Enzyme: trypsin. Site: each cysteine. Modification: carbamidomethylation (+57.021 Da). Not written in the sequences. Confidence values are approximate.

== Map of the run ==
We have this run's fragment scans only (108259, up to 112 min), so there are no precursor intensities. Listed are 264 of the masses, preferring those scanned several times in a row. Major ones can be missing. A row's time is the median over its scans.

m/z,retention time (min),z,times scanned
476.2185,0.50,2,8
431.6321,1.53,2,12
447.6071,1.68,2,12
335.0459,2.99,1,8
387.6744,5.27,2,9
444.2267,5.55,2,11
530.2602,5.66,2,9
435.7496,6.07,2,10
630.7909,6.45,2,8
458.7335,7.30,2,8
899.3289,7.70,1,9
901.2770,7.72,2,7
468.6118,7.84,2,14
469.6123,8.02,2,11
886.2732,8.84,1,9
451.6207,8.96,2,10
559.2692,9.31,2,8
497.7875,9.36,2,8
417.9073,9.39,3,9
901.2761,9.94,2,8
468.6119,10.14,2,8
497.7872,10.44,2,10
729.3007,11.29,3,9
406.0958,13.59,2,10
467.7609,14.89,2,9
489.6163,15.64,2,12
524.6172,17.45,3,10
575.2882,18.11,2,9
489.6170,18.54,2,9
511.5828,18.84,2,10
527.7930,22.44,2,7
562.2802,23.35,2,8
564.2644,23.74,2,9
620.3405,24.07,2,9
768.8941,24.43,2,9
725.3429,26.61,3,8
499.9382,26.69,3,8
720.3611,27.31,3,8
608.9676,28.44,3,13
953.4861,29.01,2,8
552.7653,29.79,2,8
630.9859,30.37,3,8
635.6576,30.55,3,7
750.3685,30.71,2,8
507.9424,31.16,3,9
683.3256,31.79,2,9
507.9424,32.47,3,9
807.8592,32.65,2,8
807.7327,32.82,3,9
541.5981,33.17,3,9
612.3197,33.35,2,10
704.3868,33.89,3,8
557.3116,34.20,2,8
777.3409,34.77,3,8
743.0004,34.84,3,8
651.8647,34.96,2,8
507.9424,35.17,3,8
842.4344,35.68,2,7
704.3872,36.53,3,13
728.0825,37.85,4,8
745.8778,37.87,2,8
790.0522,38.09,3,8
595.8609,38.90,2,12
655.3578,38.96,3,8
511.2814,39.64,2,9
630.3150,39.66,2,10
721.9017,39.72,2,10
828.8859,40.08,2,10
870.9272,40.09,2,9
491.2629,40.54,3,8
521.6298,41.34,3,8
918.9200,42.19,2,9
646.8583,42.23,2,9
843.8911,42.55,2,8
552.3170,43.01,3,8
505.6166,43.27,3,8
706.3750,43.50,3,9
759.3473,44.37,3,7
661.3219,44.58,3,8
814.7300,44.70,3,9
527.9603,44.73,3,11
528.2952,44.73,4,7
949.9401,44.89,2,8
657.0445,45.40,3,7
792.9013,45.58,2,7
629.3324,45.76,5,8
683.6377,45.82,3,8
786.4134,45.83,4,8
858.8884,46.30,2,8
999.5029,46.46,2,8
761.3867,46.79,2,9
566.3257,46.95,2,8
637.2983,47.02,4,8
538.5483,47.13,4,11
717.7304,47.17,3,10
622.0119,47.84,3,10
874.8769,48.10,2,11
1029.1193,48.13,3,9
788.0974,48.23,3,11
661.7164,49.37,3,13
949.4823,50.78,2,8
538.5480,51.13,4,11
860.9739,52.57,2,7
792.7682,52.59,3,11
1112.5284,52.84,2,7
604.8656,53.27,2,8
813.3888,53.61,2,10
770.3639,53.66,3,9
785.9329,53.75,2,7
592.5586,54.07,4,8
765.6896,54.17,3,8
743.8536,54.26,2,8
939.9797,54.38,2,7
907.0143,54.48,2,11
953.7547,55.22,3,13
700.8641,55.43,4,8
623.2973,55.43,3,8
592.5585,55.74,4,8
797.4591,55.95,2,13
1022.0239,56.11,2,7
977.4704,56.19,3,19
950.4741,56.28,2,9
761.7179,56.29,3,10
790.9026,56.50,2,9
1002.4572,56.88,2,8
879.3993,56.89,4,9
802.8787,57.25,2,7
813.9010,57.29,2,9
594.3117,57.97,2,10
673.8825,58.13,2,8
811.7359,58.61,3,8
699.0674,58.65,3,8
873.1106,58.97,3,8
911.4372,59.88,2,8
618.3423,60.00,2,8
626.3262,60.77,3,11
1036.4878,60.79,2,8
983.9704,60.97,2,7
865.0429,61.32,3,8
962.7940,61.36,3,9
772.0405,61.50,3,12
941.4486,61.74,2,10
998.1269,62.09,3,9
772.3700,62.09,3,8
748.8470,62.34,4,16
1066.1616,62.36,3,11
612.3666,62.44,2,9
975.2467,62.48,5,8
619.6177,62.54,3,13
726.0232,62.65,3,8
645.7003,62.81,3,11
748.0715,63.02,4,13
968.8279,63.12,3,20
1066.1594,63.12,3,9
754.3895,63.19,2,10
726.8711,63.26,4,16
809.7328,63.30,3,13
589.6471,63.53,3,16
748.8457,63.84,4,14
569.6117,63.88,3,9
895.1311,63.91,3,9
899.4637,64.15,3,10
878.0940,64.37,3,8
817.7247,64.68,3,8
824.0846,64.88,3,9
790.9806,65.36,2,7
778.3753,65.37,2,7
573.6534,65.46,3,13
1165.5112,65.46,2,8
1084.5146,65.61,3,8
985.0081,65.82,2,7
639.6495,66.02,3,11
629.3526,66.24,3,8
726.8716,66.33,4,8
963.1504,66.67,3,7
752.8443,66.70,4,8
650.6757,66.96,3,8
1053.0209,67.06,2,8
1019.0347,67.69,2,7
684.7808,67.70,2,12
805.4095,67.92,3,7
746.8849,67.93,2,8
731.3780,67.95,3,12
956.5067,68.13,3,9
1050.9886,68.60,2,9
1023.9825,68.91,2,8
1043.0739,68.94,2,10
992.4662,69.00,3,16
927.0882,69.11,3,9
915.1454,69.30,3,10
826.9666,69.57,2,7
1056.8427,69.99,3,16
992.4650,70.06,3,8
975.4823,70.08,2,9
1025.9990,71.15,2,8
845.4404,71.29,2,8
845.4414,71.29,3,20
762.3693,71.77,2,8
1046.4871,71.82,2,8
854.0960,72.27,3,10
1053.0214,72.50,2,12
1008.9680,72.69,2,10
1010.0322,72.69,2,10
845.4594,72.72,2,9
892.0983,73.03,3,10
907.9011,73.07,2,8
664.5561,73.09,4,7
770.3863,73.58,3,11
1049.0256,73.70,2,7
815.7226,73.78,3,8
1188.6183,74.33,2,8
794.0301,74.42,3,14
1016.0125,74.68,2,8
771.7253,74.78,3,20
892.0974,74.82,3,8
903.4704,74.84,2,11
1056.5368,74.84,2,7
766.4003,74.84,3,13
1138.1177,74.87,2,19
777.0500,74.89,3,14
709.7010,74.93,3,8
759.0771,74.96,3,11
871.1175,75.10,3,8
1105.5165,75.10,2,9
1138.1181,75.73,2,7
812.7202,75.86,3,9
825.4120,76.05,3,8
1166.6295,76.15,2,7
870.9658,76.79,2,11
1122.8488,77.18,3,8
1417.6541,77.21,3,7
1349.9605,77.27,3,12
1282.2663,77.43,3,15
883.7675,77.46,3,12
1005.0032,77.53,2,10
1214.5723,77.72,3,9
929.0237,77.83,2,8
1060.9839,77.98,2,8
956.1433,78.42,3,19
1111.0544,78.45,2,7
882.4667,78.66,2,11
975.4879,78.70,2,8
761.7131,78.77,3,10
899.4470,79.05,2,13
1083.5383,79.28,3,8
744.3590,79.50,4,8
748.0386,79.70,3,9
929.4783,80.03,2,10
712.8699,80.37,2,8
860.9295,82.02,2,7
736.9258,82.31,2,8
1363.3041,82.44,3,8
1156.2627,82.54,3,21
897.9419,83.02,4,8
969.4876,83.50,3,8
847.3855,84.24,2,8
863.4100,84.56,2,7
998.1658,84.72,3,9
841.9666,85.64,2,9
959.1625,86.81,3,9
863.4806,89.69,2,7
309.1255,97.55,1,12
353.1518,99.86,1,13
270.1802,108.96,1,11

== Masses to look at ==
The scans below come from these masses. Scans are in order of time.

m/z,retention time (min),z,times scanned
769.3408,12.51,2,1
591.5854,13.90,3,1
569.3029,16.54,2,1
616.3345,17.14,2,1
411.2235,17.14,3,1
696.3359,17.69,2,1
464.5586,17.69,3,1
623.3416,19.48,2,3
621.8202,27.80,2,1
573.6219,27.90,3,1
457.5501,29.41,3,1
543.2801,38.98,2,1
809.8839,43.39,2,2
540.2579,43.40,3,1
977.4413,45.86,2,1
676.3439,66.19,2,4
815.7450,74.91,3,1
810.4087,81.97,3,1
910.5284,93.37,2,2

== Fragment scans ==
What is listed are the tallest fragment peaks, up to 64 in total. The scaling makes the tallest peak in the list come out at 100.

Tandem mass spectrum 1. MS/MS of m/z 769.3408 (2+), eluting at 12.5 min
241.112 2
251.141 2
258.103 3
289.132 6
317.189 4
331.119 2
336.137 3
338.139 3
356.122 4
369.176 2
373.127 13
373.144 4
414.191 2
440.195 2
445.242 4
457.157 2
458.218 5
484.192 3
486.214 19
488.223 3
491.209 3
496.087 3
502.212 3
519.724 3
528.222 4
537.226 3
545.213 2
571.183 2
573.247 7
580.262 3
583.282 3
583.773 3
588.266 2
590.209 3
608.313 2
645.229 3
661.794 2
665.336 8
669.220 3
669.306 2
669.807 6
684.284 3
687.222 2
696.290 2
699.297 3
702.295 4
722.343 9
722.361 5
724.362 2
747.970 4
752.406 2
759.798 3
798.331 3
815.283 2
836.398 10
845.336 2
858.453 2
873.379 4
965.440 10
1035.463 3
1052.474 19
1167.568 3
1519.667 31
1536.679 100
Putative peptide: AEGDLSENGGYQAAR [near certain, 99%]
Annotated peaks:
317.189: y3
486.214: b5
573.247: b6
583.282: y11 2+
608.313: y5
665.336: y6
669.306: y13 2+
684.284: b7-H2O
702.295: b7
722.361: y7
798.331: b8-H2O
836.398: y8
965.440: y9
1052.474: y10

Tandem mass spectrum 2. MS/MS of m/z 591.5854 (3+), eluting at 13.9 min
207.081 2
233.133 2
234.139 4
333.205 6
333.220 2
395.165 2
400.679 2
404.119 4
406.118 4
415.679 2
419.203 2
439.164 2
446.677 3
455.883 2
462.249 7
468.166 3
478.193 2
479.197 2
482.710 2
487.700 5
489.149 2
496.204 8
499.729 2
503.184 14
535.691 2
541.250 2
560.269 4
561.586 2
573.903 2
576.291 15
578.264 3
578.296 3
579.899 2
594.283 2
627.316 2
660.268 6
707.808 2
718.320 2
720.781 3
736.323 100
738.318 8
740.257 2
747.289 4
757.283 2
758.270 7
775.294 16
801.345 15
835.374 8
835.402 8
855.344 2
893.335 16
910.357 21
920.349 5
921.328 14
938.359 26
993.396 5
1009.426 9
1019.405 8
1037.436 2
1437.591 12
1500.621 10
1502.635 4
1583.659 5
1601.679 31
Putative peptide: GNTSHYDYVCNEVSK [near certain, 99%]
Annotated peaks:
234.139: y2
333.220: y3
404.119: int(CNE)
462.249: y4
479.197: b5-H2O
499.729: y8 2+
503.184: int(SHYD)
576.291: y5
660.268: b6
718.320: y6-H2O
720.781: b12 2+
736.323: y6
757.283: b7-H2O
758.270: b7-NH3
775.294: b7
801.345: y13 2+
835.402: y7
910.357: a8
920.349: b8-H2O
921.328: b8-NH3
938.359: b8
1009.426: a9
1019.405: b9-H2O
1037.436: b9
1500.621: y12
1583.659: y13-H2O
1601.679: y13

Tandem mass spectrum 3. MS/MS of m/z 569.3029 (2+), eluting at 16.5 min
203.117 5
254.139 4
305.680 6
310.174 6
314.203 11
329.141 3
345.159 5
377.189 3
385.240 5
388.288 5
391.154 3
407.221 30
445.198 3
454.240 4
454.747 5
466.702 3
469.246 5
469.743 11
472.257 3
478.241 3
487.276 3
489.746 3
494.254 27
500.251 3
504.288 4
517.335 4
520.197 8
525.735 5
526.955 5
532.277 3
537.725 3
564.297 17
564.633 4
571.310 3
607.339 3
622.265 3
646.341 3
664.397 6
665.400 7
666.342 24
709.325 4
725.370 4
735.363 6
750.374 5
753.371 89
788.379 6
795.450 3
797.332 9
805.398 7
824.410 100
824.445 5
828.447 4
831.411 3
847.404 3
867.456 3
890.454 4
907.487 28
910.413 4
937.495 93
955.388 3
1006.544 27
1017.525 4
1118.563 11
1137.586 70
Putative peptide: TVIASTASPYK [near certain, 99%]
Annotated peaks:
310.174: y2
314.203: b3
377.189: y7 2+
385.240: b4
407.221: y3
469.246: y9 2+
494.254: y4
666.342: y6
735.363: y7-H2O
753.371: y7
824.410: y8
828.447: b9
937.495: y9

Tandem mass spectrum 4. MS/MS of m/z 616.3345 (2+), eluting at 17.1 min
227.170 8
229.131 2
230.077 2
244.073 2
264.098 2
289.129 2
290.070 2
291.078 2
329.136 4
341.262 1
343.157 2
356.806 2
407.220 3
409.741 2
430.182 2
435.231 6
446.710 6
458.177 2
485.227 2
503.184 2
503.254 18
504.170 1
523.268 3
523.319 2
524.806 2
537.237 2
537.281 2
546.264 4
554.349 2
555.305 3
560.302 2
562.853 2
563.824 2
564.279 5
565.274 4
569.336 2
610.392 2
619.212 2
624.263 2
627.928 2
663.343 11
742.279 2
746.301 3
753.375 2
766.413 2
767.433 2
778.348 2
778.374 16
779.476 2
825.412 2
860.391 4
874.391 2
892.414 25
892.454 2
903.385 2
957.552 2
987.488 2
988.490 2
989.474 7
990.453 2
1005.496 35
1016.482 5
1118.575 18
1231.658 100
Putative peptide: LIINDVECKK [near certain, 99%]
Annotated peaks:
227.170: b2
230.077: int(ND)
289.129: int(CK)
343.157: int(IND)
435.231: y3
446.710: y7 2+
503.254: y8 2+
504.170: int(DVEC)
546.264: y4-H2O
564.279: y4
569.336: b5
663.343: y5
778.374: y6
874.391: y7-H2O
892.414: y7
987.488: y8-H2O
988.490: y8-NH3
1005.496: y8
1118.575: y9
1231.658: parent

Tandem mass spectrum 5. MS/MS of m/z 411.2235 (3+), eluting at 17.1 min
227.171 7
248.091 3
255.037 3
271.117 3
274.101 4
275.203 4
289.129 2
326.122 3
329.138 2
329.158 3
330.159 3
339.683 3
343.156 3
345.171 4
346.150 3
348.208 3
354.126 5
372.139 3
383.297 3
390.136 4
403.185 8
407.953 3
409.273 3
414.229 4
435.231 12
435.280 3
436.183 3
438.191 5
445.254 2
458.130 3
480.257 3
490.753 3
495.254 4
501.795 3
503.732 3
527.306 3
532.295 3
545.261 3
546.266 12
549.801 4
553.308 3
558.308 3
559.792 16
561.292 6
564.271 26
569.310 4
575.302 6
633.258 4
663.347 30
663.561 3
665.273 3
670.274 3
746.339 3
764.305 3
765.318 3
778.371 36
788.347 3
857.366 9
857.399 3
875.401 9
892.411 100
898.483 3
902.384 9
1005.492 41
Same neutral mass as scan 4, in a different charge state and at about the same time. The peaks in common include scan 4's b2, y3, y4, y5, y6, y7 and y8.
Putative peptide: LIINDVECKK [near certain, 99%]
Annotated peaks:
227.171: b2
275.203: y2
289.129: int(CK)
343.156: int(IND)
435.231: y3
438.191: y7-NH3 2+
546.266: y4-H2O
559.792: y9 2+
564.271: y4
663.347: y5
778.371: y6
875.401: y7-NH3
892.411: y7
1005.492: y8

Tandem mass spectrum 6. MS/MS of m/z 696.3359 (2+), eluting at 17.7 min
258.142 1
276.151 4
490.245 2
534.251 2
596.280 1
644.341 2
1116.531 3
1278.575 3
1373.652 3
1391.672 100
Putative peptide: LSWTREEVDEK [very likely, 90%]
Annotated peaks:
258.142: y2-H2O
276.151: y2
490.245: y4
596.280: y9 2+
644.341: b5
1116.531: b9
1278.575: y10

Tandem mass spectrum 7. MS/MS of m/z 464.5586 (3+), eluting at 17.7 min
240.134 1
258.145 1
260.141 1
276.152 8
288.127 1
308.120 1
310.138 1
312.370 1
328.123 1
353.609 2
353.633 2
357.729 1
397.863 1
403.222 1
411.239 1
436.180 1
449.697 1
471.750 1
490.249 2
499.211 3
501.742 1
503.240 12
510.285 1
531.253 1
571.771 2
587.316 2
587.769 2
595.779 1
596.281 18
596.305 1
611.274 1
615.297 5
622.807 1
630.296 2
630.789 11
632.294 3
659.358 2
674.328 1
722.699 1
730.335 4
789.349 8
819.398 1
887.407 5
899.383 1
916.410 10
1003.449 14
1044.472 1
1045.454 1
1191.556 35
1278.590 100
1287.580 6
Same neutral mass as scan 6, at another charge and at about the same time. Recurring here: that scan's y2, y4, y9 2+ and y10.
Putative peptide: LSWTREEVDEK [very likely, 95%]
Annotated peaks:
258.145: y2-H2O
276.152: y2
490.249: y4
503.240: y8 2+
587.769: y9-NH3 2+
596.281: y9 2+
630.789: y10-H2O 2+
887.407: y7-NH3
1191.556: y9
1278.590: y10

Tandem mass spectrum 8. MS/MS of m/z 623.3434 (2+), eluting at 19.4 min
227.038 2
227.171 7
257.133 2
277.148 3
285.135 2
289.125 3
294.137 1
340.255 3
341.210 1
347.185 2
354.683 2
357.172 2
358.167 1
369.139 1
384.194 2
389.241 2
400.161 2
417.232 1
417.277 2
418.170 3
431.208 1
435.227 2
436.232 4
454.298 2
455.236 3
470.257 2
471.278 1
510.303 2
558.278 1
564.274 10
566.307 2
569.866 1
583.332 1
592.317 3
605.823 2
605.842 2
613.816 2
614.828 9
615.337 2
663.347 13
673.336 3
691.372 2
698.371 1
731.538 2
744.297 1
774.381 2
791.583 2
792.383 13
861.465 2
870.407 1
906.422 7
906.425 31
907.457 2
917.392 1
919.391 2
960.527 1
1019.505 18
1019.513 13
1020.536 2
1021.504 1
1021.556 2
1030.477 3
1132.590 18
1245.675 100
Putative peptide: not identified

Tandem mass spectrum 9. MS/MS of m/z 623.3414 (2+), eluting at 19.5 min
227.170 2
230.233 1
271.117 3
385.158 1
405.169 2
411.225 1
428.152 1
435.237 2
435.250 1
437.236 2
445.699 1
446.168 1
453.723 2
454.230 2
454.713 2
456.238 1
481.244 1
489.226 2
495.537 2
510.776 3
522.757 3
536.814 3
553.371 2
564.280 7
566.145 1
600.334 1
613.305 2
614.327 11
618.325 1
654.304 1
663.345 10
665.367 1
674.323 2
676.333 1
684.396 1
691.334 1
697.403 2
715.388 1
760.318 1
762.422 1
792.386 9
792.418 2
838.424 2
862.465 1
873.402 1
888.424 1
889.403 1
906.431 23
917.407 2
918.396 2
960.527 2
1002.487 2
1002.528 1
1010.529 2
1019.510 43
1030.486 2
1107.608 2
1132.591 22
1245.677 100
Putative peptide: no confident match

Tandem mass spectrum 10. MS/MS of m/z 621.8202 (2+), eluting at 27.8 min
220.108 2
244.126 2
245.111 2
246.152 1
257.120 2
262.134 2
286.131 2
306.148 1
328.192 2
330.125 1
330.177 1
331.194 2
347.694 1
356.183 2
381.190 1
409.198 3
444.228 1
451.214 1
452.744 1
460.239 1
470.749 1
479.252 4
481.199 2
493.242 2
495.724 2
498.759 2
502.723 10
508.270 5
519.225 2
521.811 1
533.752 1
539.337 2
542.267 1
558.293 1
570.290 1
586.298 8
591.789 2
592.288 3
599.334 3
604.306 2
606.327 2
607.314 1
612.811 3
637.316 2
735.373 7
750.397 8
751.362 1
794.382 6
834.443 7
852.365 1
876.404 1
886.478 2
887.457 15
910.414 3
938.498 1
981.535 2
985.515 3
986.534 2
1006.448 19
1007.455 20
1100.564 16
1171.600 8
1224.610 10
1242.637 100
Putative peptide: AANVHLEVFDK [near certain, 99%]
Annotated peaks:
244.126: y2-H2O
245.111: y2-NH3
257.120: b3
262.134: y2
356.183: b4
409.198: y3
444.228: y7 2+
493.242: b5
508.270: y4
542.267: y9-NH3 2+
586.298: y10 2+
606.327: b6
612.811: parent-H2O 2+
637.316: y5
735.373: b7
750.397: y6
834.443: b8
887.457: y7
986.534: y8
1100.564: y9
1171.600: y10
1242.637: parent

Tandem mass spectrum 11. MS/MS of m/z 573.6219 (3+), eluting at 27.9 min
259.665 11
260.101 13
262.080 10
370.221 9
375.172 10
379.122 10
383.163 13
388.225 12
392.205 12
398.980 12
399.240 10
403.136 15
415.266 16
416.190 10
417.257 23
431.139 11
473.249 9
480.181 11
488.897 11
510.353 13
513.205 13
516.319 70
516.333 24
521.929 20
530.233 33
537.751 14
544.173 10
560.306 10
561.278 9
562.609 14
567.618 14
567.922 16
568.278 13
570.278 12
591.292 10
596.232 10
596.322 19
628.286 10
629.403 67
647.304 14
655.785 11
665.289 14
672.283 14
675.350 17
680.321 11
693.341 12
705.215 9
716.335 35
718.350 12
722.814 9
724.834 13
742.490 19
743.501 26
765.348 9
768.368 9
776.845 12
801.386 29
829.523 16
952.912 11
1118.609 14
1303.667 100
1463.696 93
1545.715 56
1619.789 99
Putative peptide: VGVCNACESLLVNRK [near certain, 99%]
Annotated peaks:
399.240: y3-H2O
415.266: y7 2+
416.190: b4
417.257: y3
513.205: b5-NH3
516.319: y4
530.233: b5
567.618: parent-H2O 3+
629.403: y5
742.490: y6
801.386: y14-H2O 2+
829.523: y7
1118.609: y9
1303.667: y11
1463.696: y12
1545.715: y13-NH3
1619.789: y14

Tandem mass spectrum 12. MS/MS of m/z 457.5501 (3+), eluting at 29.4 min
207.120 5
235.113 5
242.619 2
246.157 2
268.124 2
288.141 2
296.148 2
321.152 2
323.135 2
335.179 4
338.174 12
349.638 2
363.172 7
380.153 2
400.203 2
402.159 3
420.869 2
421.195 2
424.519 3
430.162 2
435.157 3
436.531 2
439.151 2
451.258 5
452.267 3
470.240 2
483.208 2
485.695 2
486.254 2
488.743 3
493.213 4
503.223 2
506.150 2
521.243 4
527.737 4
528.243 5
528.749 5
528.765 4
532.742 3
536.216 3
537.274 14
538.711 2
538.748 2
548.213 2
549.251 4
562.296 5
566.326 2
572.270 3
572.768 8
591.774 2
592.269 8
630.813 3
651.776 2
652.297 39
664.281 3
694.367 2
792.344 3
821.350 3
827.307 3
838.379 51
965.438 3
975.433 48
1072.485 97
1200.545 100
Putative peptide: GLGAPHWDQYAR [very likely, 90%]
Annotated peaks:
246.157: y2
363.172: int(GAPH)
421.195: int(PHW)
527.737: y8-H2O 2+
528.243: y8-NH3 2+
528.749: y8-NH3 2+ 13C
537.274: y4
572.270: y9 2+
591.774: y10-H2O 2+
592.269: y10-NH3 2+
652.297: y5
664.281: int(PHWDQ)
821.350: y6-NH3
838.379: y6
975.433: y7
1072.485: y8
1200.545: y10

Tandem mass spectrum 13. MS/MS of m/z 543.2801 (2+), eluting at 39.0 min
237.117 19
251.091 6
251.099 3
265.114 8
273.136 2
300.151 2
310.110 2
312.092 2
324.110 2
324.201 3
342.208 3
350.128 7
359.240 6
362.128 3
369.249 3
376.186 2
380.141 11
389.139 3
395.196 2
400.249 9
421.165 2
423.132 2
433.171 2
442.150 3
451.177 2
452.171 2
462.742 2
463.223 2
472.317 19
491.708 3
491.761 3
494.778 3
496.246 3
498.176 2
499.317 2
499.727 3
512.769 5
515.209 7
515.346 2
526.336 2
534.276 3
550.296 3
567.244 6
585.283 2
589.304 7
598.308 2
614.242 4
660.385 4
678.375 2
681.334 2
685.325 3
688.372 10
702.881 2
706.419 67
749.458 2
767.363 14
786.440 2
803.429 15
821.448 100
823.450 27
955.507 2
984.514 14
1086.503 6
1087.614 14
Putative peptide: TYDYAIALR [near certain, 99%]
Annotated peaks:
265.114: b2
342.208: y3-NH3
359.240: y3
362.128: b3-H2O
369.249: int(AIAL)
380.141: b3
472.317: y4
526.336: y5-NH3
534.276: parent-H2O 2+
614.242: b5
706.419: y6
803.429: y7-H2O
821.448: y7
984.514: y8

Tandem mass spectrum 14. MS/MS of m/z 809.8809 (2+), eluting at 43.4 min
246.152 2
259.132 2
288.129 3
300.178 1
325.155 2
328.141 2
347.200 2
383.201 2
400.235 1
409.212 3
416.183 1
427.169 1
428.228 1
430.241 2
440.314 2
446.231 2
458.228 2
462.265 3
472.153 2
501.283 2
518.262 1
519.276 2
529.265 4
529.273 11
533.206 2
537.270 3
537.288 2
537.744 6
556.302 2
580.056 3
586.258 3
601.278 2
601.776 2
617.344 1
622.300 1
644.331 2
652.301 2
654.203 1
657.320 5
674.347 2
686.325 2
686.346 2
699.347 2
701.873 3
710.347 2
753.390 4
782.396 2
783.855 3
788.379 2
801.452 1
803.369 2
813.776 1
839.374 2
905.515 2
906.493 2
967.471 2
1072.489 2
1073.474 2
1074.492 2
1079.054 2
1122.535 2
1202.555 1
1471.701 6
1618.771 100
Relative to scan 12, this peptide measures about 248.12 Da heavier. The peaks in common include that scan's y2, y4, y5 and y8.
Putative peptide: FTGLGAPHWDQYAR [near certain, 99%]
Annotated peaks:
246.152: y2
288.129: b3-H2O
409.212: y3
458.228: b5-H2O
529.273: b6-H2O
537.270: y4
644.331: b7
652.301: y5
657.320: y11 2+
967.471: b9
1072.489: y8
1471.701: y13
1618.771: parent

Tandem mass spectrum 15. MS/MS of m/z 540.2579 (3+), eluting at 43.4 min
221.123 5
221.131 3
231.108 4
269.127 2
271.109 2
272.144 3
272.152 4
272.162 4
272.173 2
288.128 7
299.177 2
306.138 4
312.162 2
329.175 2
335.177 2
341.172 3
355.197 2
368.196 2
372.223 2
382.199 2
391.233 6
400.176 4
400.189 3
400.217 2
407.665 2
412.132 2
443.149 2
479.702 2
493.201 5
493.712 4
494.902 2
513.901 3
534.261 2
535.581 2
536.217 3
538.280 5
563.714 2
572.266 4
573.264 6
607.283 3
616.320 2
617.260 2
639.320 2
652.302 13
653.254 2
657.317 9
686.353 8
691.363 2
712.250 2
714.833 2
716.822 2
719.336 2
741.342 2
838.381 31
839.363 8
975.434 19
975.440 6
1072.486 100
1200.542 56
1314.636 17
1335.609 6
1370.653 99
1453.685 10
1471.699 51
Same neutral mass as scan 14, at another charge and at about the same time. Recurring here: scan 14's y5, y8, y11 2+ and y13.
Putative peptide: FTGLGAPHWDQYAR [near certain, 99%]
Annotated peaks:
221.131: a2
231.108: b2-H2O
288.128: b3-H2O
382.199: b8-H2O 2+
534.261: parent-H2O 3+
572.266: y9 2+
652.302: y5
657.317: y11 2+
838.381: y6
975.440: y7
1072.486: y8
1200.542: y10
1370.653: y12
1453.685: y13-H2O
1471.699: y13

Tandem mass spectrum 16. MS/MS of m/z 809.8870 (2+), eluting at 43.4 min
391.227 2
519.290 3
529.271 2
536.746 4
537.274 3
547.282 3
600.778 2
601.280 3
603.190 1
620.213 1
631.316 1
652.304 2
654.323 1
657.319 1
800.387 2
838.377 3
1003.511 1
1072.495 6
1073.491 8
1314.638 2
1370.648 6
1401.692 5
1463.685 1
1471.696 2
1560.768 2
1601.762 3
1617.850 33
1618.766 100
Same neutral mass as scan 15, at another charge and at about the same time. The peaks in common include scan 15's y5, y6, y8, y11 2+, y12 and y13.
Putative peptide: FTGLGAPHWDQYAR [near certain, 99%]
Annotated peaks:
519.290: a6
529.271: b6-H2O
536.746: y8 2+
537.274: y4
547.282: b6
600.778: y10 2+
601.280: y10 2+ 13C
652.304: y5
657.319: y11 2+
838.377: y6
1072.495: y8
1073.491: y8 13C
1370.648: y12
1471.696: y13
1618.766: parent

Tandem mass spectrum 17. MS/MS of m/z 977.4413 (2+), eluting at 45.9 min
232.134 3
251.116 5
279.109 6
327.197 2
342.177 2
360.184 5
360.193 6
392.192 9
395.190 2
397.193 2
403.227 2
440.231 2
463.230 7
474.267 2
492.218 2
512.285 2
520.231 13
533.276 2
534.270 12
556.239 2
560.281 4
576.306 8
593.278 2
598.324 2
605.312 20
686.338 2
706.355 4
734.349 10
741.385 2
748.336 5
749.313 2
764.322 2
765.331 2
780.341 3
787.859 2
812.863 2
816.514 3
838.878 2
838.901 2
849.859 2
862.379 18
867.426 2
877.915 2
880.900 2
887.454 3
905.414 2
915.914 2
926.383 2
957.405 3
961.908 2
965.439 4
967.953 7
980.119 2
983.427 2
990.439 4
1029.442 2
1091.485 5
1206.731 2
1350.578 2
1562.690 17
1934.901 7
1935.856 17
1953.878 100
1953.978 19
Putative peptide: MFIAAAEETQNDLCQGR [very likely, 85%]; else something else [long shot, 15%]
Annotated peaks:
251.116: a2
360.193: y3
392.192: b3
463.230: b4
520.231: y4
534.270: b5
605.312: b6
706.355: a7
734.349: b7
748.336: y6
862.379: y7
990.439: y8
1091.485: y9
1562.690: y14
1953.878: parent

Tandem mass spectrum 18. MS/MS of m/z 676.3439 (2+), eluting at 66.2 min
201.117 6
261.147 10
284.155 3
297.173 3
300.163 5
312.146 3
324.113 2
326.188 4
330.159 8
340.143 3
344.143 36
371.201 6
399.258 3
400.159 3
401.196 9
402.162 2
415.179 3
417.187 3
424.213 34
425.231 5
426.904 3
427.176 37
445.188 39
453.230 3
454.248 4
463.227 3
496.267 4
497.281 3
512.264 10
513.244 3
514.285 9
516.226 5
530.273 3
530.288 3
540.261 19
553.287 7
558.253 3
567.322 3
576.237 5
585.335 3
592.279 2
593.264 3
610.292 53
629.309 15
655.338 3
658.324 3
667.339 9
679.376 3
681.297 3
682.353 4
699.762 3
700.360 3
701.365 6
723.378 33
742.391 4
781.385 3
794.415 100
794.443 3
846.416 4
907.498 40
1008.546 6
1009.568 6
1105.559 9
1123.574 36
Putative peptide: DIDTIALWYNK [near certain, 99%]
Annotated peaks:
344.143: b3
399.258: int(TIAL)
424.213: y3
427.176: b4-H2O
445.188: b4
454.248: y7 2+
496.267: y8-NH3 2+
540.261: b5-H2O
553.287: y9-H2O 2+
592.279: y4-H2O
593.264: y4-NH3
610.292: y4
629.309: b6
667.339: parent-H2O 2+
723.378: y5
742.391: b7
794.415: y6
907.498: y7
1008.546: y8
1105.559: y9-H2O
1123.574: y9

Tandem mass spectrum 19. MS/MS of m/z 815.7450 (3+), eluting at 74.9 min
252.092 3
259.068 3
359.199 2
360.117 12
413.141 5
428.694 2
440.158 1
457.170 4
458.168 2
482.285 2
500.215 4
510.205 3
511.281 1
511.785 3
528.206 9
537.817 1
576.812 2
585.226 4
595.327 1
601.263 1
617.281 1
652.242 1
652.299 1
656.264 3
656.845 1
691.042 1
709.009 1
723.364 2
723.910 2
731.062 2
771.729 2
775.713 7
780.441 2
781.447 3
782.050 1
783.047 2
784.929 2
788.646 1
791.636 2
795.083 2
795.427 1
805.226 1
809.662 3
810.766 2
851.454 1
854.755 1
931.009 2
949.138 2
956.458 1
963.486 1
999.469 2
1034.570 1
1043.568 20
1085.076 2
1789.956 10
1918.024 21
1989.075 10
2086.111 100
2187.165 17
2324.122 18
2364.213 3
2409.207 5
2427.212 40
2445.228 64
Putative peptide: [-17.0265]-QM[+15.9949]TPAGATEIMEIIGKEETLKR [very likely, 90%]
Annotated peaks:
360.117: b3
457.170: b4
500.215: a5
510.205: b5-H2O
528.206: b5
585.226: b6
656.264: b7
723.910: y12 2+
780.441: y13 2+
931.009: y16 2+
956.458: b18-NH3 2+
1034.570: y19-H2O 2+
1043.568: y19 2+
1085.076: y20-H2O 2+
1789.956: y15
1918.024: y17
1989.075: y18
2086.111: y19
2187.165: y20
2445.228: parent

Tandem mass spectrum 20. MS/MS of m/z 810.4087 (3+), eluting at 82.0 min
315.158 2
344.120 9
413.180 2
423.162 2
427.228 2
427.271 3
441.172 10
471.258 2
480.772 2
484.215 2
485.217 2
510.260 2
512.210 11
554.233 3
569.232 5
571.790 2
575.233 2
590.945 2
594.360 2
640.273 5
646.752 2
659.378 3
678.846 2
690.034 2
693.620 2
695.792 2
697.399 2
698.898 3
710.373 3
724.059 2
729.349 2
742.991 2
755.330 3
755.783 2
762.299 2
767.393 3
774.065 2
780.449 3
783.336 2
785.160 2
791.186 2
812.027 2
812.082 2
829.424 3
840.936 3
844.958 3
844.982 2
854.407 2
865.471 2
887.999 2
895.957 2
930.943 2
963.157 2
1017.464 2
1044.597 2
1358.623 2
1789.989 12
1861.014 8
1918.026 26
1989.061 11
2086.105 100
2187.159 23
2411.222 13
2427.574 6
Against scan 19, this peptide measures about 16.01 Da lighter. The peaks in common include that scan's y13 2+, y15, y17, y18, y19 and y20. Shifted by that mass: scan 19's b4 to 441.172, b5 to 512.210.
Putative peptide: [-17.0265]-QMTPAGATEIMEIIGKEETLKR [very likely, 90%]
Annotated peaks:
413.180: a4
423.162: b4-H2O
441.172: b4
480.772: y8 2+
512.210: b5
569.232: b6
640.273: b7
780.449: y13 2+
844.958: y14 2+
1789.989: y15
1861.014: y16
1918.026: y17
1989.061: y18
2086.105: y19
2187.159: y20

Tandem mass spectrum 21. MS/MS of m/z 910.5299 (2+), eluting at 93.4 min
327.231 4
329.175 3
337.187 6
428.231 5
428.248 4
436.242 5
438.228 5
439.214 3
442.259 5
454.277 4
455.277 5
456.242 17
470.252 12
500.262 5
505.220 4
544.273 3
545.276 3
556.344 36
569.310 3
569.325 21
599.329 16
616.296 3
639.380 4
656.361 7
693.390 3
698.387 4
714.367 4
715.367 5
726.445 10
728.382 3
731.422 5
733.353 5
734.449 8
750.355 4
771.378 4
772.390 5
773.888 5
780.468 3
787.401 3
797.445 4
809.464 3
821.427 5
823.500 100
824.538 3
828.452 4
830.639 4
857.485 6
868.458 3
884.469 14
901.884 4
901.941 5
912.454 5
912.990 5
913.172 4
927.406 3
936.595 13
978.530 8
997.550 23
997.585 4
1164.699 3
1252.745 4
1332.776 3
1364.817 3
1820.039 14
Putative peptide: GIVDAISDLIPAVKPQIA [near certain, 99%]
Annotated peaks:
428.248: y4
438.228: b5-H2O
456.242: b5
556.344: y5
569.325: b6
656.361: b7
726.445: y7
771.378: b8
809.464: b16 2+
823.500: y8
857.485: b17-NH3 2+
884.469: b9
936.595: y9
997.550: b10
1164.699: y11
1364.817: y13
1820.039: parent

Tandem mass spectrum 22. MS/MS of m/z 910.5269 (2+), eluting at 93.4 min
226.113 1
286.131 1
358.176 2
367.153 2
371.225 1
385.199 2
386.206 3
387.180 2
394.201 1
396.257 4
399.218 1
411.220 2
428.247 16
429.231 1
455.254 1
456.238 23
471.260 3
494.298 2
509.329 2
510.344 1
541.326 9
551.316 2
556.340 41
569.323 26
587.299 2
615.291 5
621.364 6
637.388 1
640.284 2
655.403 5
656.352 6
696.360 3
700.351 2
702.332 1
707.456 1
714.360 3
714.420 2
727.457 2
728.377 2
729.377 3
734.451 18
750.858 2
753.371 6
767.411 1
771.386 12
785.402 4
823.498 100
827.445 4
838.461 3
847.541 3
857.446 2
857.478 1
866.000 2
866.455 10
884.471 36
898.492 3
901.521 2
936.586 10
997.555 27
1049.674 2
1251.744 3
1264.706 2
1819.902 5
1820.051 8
The same precursor as scan 21 and at about the same time. Recurring here: scan 21's b7, b8, b9, b10, y4, y5, y8 and y9.
Putative peptide: GIVDAISDLIPAVKPQIA [near certain, 99%]
Annotated peaks:
385.199: b4
396.257: int(PAVK)
399.218: int(IVDA)
411.220: y4-NH3
428.247: y4
429.231: int(ISDL)
456.238: b5
551.316: b6-H2O
556.340: y5
569.323: b6
621.364: int(PAVKPQ)
655.403: y6
656.352: b7
753.371: b8-H2O
767.411: y15-NH3 2+
771.386: b8
823.498: y8
857.478: b17-NH3 2+
866.000: b17 2+
866.455: b9-H2O
884.471: b9
901.521: parent-H2O 2+
936.586: y9
997.555: b10
1049.674: y10
1251.744: y12
1264.706: b13
1820.051: parent

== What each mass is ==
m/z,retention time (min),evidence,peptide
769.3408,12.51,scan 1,AEGDLSENGGYQAAR
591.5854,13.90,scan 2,GNTSHYDYVCNEVSK
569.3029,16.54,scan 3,TVIASTASPYK
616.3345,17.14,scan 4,LIINDVECKK
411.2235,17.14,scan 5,LIINDVECKK
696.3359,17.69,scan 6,LSWTREEVDEK
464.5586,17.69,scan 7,LSWTREEVDEK
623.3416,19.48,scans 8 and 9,not assigned
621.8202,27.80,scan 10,AANVHLEVFDK
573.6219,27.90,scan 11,VGVCNACESLLVNRK
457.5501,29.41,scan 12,GLGAPHWDQYAR
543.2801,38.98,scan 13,TYDYAIALR
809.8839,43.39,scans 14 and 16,FTGLGAPHWDQYAR
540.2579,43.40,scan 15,FTGLGAPHWDQYAR
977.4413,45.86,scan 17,MFIAAAEETQNDLCQGR
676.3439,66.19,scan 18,DIDTIALWYNK
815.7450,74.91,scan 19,[-17.0265]-QM[+15.9949]TPAGATEIMEIIGKEETLKR
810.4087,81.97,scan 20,[-17.0265]-QMTPAGATEIMEIIGKEETLKR
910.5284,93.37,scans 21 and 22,GIVDAISDLIPAVKPQIA